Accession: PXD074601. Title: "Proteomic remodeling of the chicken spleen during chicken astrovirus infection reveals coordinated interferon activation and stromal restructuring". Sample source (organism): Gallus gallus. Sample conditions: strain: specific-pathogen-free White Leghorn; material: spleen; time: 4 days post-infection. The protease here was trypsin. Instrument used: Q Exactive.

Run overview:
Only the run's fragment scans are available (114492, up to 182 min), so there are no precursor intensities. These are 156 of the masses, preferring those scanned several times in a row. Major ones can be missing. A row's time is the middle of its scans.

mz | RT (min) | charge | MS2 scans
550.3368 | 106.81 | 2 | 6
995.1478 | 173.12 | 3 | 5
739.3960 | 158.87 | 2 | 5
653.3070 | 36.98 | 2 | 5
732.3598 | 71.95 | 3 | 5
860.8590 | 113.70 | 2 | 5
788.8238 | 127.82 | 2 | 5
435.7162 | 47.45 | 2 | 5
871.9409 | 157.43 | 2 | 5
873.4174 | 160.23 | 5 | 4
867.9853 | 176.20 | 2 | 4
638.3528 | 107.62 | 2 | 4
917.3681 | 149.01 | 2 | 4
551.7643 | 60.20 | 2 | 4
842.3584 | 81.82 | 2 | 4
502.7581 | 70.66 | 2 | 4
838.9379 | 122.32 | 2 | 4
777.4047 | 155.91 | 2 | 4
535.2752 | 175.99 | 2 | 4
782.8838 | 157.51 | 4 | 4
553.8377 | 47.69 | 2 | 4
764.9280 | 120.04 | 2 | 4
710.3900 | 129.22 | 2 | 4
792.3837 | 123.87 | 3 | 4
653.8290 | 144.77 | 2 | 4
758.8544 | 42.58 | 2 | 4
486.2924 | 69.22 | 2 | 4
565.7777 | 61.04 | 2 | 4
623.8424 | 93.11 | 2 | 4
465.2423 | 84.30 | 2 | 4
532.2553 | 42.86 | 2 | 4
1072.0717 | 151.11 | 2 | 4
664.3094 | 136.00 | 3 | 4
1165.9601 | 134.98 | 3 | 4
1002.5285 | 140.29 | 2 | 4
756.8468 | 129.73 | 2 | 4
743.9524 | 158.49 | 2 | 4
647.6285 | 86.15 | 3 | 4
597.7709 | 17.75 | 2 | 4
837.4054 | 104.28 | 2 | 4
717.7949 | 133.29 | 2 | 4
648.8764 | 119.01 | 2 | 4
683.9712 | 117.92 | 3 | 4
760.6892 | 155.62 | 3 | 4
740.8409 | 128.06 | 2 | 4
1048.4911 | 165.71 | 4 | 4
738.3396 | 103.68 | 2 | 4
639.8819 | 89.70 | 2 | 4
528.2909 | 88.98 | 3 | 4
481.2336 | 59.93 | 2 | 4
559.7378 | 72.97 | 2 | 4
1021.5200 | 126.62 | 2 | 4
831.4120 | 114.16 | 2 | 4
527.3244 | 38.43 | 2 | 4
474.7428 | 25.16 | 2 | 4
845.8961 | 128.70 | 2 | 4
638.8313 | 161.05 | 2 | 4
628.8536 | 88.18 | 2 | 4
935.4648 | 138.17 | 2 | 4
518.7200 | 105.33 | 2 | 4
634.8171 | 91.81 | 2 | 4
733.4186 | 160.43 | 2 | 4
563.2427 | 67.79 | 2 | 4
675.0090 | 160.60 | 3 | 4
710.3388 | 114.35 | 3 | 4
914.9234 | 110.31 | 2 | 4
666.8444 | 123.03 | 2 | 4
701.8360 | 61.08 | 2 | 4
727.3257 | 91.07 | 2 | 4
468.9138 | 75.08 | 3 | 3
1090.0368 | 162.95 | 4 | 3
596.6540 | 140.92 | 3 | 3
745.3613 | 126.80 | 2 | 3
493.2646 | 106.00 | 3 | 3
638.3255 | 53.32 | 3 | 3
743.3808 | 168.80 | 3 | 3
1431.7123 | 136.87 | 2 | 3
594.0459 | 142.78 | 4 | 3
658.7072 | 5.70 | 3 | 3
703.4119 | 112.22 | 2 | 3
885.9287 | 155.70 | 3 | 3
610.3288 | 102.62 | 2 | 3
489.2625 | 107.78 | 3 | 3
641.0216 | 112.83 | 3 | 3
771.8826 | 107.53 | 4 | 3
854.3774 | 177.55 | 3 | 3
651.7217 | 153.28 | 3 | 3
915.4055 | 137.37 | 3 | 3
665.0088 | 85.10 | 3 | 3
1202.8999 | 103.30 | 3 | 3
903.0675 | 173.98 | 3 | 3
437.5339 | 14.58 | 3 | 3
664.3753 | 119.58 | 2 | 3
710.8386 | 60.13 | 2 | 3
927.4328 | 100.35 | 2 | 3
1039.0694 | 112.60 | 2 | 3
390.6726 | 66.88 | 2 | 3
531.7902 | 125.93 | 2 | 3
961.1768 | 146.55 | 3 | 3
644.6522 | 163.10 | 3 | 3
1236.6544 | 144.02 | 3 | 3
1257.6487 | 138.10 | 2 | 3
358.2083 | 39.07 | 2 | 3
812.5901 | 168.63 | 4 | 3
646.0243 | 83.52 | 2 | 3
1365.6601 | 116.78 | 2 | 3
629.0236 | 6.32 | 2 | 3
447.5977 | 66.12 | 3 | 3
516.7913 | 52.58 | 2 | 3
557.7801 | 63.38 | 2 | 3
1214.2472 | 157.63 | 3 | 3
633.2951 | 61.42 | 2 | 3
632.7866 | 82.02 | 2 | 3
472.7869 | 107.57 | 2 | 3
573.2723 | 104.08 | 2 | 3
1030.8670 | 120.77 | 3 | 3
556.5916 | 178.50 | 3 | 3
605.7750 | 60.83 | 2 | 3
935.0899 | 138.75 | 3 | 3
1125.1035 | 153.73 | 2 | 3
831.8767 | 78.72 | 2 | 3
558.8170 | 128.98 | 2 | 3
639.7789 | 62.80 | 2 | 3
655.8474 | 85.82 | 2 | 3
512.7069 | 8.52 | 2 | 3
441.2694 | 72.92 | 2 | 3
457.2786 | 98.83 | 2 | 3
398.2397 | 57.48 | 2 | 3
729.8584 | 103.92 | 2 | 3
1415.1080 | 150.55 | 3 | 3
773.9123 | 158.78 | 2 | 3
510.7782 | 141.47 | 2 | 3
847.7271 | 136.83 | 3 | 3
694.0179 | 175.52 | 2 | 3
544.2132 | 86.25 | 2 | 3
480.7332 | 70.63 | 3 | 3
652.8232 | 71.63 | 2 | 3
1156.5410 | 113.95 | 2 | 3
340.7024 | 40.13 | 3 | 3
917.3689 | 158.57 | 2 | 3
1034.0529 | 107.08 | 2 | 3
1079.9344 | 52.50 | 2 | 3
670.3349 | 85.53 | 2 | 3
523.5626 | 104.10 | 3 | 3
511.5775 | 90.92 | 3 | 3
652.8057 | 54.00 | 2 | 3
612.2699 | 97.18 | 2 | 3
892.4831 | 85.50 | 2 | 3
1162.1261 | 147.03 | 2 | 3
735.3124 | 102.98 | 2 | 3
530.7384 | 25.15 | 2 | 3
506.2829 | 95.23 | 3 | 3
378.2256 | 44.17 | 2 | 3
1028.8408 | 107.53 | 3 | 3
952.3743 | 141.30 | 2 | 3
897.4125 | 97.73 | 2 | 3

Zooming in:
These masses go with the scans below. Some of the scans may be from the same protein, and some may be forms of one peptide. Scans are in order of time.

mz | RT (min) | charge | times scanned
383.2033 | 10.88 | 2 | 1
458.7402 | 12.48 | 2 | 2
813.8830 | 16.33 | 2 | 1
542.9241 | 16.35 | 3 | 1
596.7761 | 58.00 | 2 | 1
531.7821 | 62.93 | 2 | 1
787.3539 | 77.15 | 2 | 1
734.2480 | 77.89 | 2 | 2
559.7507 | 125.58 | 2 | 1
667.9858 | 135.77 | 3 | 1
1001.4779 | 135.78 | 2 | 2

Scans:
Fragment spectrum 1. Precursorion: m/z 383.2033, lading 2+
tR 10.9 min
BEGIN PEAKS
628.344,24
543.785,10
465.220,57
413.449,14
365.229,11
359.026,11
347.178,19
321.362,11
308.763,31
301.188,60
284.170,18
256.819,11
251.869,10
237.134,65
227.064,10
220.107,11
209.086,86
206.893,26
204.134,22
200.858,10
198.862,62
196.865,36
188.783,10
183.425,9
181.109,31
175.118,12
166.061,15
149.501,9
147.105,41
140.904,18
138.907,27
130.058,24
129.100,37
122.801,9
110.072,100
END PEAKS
Labelled peaks: 204.134: y2 +GK, 301.188: y3 +P, 628.344: y7, 465.220: b5, 181.109: a2, 110.072: Imm-H
Suggested sequence: HAAANPGK (good)

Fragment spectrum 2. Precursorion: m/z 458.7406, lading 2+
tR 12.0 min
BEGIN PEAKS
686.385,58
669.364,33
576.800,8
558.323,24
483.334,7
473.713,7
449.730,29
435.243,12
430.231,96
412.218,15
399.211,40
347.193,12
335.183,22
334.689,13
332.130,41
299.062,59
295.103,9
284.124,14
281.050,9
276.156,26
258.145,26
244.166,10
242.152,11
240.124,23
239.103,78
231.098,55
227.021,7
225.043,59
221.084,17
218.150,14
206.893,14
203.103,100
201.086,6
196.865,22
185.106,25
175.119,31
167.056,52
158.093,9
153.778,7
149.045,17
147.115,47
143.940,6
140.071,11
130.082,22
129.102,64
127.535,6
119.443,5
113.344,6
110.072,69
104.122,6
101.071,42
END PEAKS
Labelled peaks: 147.115: y1 +K, 276.156: y2 +E, 430.231: y4 +PG, 558.323: y5 +K, 686.385: y6 +Q, 231.098: b2 +TE, 129.102: y1-H2O, 258.145: y2-H2O, 412.218: y4-H2O, 669.364: y6-NH3, 334.689: y6-H2O(2+), 335.183: y6-NH3(2+), 399.211: y7-H2O(2+), 203.103: a2, 284.124: int. PGE, 101.071: Imm-Q
Suggested sequence: TEQKPGEK (firm)

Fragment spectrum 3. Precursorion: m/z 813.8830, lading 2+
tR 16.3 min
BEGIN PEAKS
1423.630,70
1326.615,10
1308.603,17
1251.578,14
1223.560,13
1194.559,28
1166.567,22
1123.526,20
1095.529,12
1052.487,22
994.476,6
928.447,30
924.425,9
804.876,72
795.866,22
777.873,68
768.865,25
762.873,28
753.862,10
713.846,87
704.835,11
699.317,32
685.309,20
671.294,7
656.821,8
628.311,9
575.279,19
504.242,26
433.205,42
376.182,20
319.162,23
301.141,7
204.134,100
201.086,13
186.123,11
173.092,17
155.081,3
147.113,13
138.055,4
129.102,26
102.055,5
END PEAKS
Labelled peaks: 147.113: y1 +K, 204.134: y2 +G, 319.162: y3 +D, 376.182: y4 +G, 433.205: y5 +G, 504.242: y6 +A, 575.279: y7 +A, 928.447: y11, 628.311: y15(2+), 656.821: y16(2+) +G, 713.846: y18(2+) +GG, 201.086: b2 +AE, 699.317: b9, 924.425: b12 +PGA, 1052.487: b13 +Q, 1123.526: b14 +A, 1194.559: b15 +A, 1251.578: b16 +G, 1308.603: b17 +G, 1423.630: b18 +D, 129.102: y1-H2O, 186.123: y2-H2O, 704.835: y18-H2O(2+), 173.092: a2, 1095.529: a14, 1166.567: a15, 804.876: parent-H2O(2+), 155.081: int. PG, 102.055: Imm-E
Suggested sequence: AEGGGGGGRPGAQAAGGDGK (firm)

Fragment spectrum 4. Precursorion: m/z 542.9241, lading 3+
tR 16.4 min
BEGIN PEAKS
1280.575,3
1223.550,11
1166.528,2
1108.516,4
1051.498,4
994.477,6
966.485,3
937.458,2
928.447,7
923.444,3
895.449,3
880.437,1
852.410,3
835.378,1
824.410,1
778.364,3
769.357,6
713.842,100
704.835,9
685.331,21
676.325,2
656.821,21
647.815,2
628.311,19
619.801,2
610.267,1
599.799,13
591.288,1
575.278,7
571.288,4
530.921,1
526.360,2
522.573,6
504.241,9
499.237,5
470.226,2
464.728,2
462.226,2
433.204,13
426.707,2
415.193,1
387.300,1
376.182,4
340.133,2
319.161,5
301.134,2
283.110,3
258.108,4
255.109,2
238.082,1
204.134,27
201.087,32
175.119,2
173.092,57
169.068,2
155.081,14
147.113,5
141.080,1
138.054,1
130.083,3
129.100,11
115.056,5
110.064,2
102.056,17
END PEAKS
The same neutral mass as scan 3, in a different charge state and at about the same time. Shared peaks include that scan's y4, y5, y6, y7, y11, y15(2+), y16(2+) and y18(2+).
Labelled peaks: 147.113: y1 +K, 204.134: y2 +G, 319.161: y3 +D, 376.182: y4 +G, 433.204: y5 +G, 504.241: y6 +A, 575.278: y7 +A, 928.447: y11, 464.728: y11(2+), 571.288: y13(2+) +GR, 599.799: y14(2+) +G, 628.311: y15(2+) +G, 656.821: y16(2+) +G, 685.331: y17(2+) +G, 713.842: y18(2+) +G, 778.364: y19(2+) +E, 201.087: b2 +AE, 258.108: b3 +G, 129.100: y1-H2O, 415.193: y5-H2O, 591.288: y14-NH3(2+), 619.801: y15-NH3(2+), 647.815: y16-H2O(2+), 676.325: y17-H2O(2+), 704.835: y18-H2O(2+), 769.357: y19-H2O(2+), 835.378: b11-H2O, 173.092: a2, 155.081: int. PG, 102.056: Imm-E
Suggested sequence: AEGGGGGGRPGAQAAGGDGK (firm)

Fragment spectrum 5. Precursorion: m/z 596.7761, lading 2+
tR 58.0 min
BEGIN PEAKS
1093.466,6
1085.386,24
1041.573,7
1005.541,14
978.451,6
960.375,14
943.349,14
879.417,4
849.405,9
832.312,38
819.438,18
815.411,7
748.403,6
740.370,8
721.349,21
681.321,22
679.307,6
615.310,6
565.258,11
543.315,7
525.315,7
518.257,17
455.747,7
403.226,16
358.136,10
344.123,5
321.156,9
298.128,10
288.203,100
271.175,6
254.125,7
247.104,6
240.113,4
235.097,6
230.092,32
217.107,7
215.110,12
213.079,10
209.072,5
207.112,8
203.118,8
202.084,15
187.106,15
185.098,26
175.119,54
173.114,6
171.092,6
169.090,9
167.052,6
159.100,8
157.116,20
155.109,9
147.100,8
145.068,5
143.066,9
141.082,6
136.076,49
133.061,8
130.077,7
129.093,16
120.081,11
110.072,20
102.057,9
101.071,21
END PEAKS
Labelled peaks: 175.119: y1 +R, 565.258: y4 +C[Methylthio]LQ, 721.349: y6 +GV, 849.405: y7 +Q, 978.451: y8 +E, 1093.466: y9 +D, 187.106: a2, 101.071: Imm-Q
Suggested sequence: VDEQGVC[Methylthio]LQR (good)

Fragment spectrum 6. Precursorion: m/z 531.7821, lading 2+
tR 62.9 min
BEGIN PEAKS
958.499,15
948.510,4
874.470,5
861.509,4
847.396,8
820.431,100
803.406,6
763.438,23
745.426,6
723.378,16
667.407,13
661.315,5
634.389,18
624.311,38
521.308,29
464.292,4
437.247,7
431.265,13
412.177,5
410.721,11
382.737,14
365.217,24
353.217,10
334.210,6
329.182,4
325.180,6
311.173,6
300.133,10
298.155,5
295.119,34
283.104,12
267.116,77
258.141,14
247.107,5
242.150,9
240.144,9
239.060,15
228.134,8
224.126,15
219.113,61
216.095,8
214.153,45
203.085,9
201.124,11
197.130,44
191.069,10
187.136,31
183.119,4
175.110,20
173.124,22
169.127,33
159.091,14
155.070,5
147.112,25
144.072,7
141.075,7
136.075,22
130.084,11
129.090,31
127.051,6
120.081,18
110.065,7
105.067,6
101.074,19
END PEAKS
Labelled peaks: 147.112: y1 +K, 365.217: y3 +AF, 464.292: y4 +V, 521.308: y5 +G, 634.389: y6 +L, 763.438: y7 +E, 948.510: y9 +GQ, 300.133: b3 +NGQ, 130.084: y1-NH3, 745.426: y7-H2O, 874.470: y8-NH3, 437.247: y8-H2O(2+), 283.104: b3-NH3, 120.081: Imm-F
Suggested sequence: NGQELGVAFK (firm)

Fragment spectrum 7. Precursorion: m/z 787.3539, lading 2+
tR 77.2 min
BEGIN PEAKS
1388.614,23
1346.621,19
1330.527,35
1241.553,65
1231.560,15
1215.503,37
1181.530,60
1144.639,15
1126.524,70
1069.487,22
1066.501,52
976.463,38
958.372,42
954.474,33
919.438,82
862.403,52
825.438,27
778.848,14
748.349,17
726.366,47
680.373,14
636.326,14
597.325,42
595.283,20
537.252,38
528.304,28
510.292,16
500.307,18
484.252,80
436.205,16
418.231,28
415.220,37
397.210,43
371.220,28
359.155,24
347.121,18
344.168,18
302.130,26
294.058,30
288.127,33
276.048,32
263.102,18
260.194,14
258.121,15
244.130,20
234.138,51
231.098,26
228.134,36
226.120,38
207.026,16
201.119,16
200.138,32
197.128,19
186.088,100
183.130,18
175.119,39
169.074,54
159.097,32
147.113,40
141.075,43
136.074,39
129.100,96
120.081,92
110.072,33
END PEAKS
Labelled peaks: 147.113: y1 +K, 397.210: y3 +YS, 597.325: y5 +LS, 726.366: y6 +E, 825.438: y7 +V, 954.474: y8 +E, 1069.487: y9 +D, 1126.524: y10 +G, 1241.553: y11 +D, 1388.614: y12 +F, 186.088: b2 +AN, 778.848: parent-NH3(2+), 120.081: Imm-F, 136.074: Imm-Y
Suggested sequence: ANFDGDEVELSYSK (good)

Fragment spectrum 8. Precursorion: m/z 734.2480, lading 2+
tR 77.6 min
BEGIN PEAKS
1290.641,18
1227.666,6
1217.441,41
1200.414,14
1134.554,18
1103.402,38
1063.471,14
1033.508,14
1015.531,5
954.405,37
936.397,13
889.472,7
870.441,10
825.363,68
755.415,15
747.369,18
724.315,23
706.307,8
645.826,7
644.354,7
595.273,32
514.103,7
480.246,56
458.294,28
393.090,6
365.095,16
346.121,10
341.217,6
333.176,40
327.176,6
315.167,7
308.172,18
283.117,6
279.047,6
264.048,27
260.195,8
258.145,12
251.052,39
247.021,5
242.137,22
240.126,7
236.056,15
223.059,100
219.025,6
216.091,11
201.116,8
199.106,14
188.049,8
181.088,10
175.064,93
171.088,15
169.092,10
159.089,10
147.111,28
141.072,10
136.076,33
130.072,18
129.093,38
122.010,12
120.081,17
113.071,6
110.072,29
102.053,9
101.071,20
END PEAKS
Labelled peaks: 147.111: y1 +K, 333.176: y3 +GE, 480.246: y4 +F, 595.273: y5 +D, 724.315: y6 +E, 825.363: y7 +T, 954.405: y8 +E, 1103.402: y9 +C[Methylthio], 1217.441: y10 +N, 251.052: b2 +TC[Methylthio], 365.095: b3 +N, 258.145: y2-H2O, 315.167: y3-H2O, 706.307: y6-H2O, 936.397: y8-H2O, 1200.414: y10-NH3, 223.059: a2, 264.048: int. C[Methylthio]N, 279.047: int. C[Methylthio]E, 393.090: int. NC[Methylthio]E, 120.081: Imm-F
Suggested sequence: TC[Methylthio]NC[Methylthio]ETEDFGEK (firm)

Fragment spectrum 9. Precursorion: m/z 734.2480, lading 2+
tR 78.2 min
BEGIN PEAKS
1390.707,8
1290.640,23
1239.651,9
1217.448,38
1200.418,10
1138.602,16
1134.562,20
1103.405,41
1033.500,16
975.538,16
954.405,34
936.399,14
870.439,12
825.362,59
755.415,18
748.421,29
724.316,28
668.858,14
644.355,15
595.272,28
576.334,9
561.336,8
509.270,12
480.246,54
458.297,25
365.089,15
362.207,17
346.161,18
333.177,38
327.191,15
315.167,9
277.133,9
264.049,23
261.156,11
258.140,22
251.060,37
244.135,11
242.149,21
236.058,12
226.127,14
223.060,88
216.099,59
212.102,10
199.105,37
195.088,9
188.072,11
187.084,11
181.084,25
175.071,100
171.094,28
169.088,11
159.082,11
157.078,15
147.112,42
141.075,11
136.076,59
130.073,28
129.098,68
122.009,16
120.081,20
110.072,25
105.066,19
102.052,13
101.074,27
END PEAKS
Same precursor as scan 8. Shared peaks include that scan's y3, y4, y5, y6, y7, y8, y9 and y10.
Labelled peaks: 147.112: y1 +K, 333.177: y3 +GE, 480.246: y4 +F, 595.272: y5 +D, 724.316: y6 +E, 825.362: y7 +T, 954.405: y8 +E, 1103.405: y9 +C[Methylthio], 1217.448: y10 +N, 315.167: y3-H2O, 936.399: y8-H2O, 1200.418: y10-NH3, 223.060: a2, 120.081: Imm-F
Suggested sequence: TC[Methylthio]NC[Methylthio]ETEDFGEK (firm)

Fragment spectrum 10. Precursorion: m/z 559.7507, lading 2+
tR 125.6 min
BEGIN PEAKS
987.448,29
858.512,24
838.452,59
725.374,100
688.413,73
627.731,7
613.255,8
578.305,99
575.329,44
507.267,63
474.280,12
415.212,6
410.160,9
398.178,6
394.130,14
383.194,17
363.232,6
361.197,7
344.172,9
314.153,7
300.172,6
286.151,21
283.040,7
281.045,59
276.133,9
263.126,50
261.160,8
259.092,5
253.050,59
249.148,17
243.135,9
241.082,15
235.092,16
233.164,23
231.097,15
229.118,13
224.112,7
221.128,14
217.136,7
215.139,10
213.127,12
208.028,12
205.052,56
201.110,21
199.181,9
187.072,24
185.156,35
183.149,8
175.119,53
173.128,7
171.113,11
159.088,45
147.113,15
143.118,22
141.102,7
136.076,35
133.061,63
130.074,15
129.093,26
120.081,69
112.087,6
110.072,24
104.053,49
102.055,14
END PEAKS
Labelled peaks: 175.119: y1 +R, 507.267: y4 +GFQ, 578.305: y5 +A, 725.374: y6 +F, 838.452: y7 +L, 987.448: y8 +C[Methylthio], 281.045: b2 +MC[Methylthio], 394.130: b3 +L, 286.151: y2-NH3, 253.050: a2, 233.164: int. LF-CO, 261.160: int. LF, 276.133: int. FQ, 410.160: int. C[Methylthio]LF, 104.053: Imm-M, 112.087: Imm-R-NH3, 120.081: Imm-F
Suggested sequence: MC[Methylthio]LFAGFQR (firm)

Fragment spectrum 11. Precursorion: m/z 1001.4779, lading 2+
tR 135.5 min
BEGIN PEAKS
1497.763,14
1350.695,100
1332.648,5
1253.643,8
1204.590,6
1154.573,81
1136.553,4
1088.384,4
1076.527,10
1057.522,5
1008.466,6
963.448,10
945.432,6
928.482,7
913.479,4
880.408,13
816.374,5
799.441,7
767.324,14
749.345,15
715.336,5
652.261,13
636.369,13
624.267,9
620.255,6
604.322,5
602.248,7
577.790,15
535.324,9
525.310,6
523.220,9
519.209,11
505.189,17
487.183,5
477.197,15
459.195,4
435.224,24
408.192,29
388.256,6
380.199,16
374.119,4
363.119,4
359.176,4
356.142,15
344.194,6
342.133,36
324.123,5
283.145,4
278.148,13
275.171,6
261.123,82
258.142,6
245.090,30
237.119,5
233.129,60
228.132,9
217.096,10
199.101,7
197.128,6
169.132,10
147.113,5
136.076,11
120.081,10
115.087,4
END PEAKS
Labelled peaks: 147.113: y1 +K, 275.171: y2 +Q, 388.256: y3 +I, 535.324: y4 +F, 636.369: y5 +T, 799.441: y6 +Y, 928.482: y7 +E, 1057.522: y8 +E, 1154.573: y9 +P, 577.790: y9(2+), 1253.643: y10 +V, 1350.695: y11 +P, 1497.763: y12 +F, 342.133: b3 +DEP, 505.189: b4 +Y, 652.261: b5 +F, 945.432: b8 +PVP, 258.142: y2-NH3, 1136.553: y9-H2O, 324.123: b3-H2O, 487.183: b4-H2O, 477.197: a4, 624.267: a5, 169.132: int. PV-CO, 197.128: int. PV, 233.129: int. PY-CO, 261.123: int. PY, 344.194: int. FPV, 408.192: int. PYF, 519.209: int. PEEY, 620.255: int. PEEYT, 767.324: int. PEEYTF, 120.081: Imm-F, 136.076: Imm-Y
Suggested sequence: DEPYFPVPEEYTFIQK (firm)

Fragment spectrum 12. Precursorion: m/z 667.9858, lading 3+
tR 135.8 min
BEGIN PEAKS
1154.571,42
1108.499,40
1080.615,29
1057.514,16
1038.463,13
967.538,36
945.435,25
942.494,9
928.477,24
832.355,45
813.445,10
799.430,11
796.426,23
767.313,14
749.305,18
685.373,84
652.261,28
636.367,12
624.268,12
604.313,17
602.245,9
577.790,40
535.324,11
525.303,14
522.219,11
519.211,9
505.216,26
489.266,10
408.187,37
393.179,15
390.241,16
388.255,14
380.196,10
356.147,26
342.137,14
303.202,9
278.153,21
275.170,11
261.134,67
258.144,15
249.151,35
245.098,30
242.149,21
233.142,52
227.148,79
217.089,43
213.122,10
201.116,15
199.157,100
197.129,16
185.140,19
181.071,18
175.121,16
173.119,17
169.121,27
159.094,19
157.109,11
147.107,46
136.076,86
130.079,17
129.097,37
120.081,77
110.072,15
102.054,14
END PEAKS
Same neutral mass as scan 11, at another charge and at about the same time. The peaks in common include that scan's y3, y4, y5, y6, y7, y8, y9 and y9(2+).
Labelled peaks: 275.170: y2 +QK, 388.255: y3 +I, 535.324: y4 +F, 636.367: y5 +T, 799.430: y6 +Y, 928.477: y7 +E, 1057.514: y8 +E, 1154.571: y9 +P, 577.790: y9(2+), 652.261: b5, 749.305: b6 +P, 945.435: b8 +VP, 258.144: y2-NH3, 624.268: a5, 356.147: int. PEE, 519.211: int. PEEY, 604.313: int. PYFPV, 102.054: Imm-E, 120.081: Imm-F, 136.076: Imm-Y
Suggested sequence: DEPYFPVPEEYTFIQK (firm)

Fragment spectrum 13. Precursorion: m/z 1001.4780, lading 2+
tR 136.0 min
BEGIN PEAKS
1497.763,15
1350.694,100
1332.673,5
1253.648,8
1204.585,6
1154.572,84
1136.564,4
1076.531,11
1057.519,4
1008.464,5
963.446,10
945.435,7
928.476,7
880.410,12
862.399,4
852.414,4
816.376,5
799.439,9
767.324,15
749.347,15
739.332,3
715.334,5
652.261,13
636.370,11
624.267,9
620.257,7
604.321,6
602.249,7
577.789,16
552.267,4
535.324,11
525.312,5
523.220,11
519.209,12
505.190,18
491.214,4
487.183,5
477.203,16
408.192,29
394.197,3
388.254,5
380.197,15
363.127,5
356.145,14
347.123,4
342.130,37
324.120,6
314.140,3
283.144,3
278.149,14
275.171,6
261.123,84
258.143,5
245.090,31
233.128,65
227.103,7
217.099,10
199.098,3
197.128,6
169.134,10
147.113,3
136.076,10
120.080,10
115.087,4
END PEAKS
The same precursor as scan 11. Recurring here: scan 11's y6, y7, y8, y9, y9(2+), y10, y11 and y12.
Labelled peaks: 147.113: y1 +K, 275.171: y2 +Q, 388.254: y3 +I, 535.324: y4 +F, 636.370: y5 +T, 799.439: y6 +Y, 928.476: y7 +E, 1057.519: y8 +E, 1154.572: y9 +P, 577.789: y9(2+), 1253.648: y10 +V, 1350.694: y11 +P, 1497.763: y12 +F, 342.130: b3 +DEP, 505.190: b4 +Y, 652.261: b5 +F, 945.435: b8 +PVP, 258.143: y2-NH3, 1136.564: y9-H2O, 1332.673: y11-H2O, 324.120: b3-H2O, 487.183: b4-H2O, 624.267: a5, 169.134: int. PV-CO, 197.128: int. PV, 227.103: int. EP, 233.128: int. PY-CO, 261.123: int. PY, 356.145: int. PEE, 408.192: int. PYF, 519.209: int. PEEY, 552.267: int. PVPEE, 620.257: int. PEEYT, 715.334: int. PVPEEY, 767.324: int. PEEYTF, 120.080: Imm-F, 136.076: Imm-Y
Suggested sequence: DEPYFPVPEEYTFIQK (firm)

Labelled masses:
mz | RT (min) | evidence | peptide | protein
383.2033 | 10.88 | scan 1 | HAAANPGK | HNRNPU
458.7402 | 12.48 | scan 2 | TEQKPGEK | HNRNPU
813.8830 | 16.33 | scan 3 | AEGGGGGGRPGAQAAGGDGK | HNRNPU
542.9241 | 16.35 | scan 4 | AEGGGGGGRPGAQAAGGDGK | HNRNPU
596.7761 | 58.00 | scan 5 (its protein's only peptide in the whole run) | VDEQGVC[Methylthio]LQR | Signal-induced proliferation-associated 1 (A0A8V0X346) (rests on one peptide)
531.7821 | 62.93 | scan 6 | NGQELGVAFK | HNRNPU
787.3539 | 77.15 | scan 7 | ANFDGDEVELSYSK | HNRNPU
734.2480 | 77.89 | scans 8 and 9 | TC[Methylthio]NC[Methylthio]ETEDFGEK | HNRNPU
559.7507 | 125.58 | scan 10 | MC[Methylthio]LFAGFQR | HNRNPU
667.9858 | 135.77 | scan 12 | DEPYFPVPEEYTFIQK | HNRNPU
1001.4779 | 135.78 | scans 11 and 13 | DEPYFPVPEEYTFIQK | HNRNPU

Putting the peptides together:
- Scans 1, 2, 3, 4, 6, 7, 8, 9, 10, 11, 12 and 13: 8 peptides of Heterogeneous nuclear ribonucleoprotein U (HNRNPU, A0A8V0XYP5). These scans cover residues 231-258, 404-415, 426-449, 479-494, 533-540 and 609-617 of its 842 residues.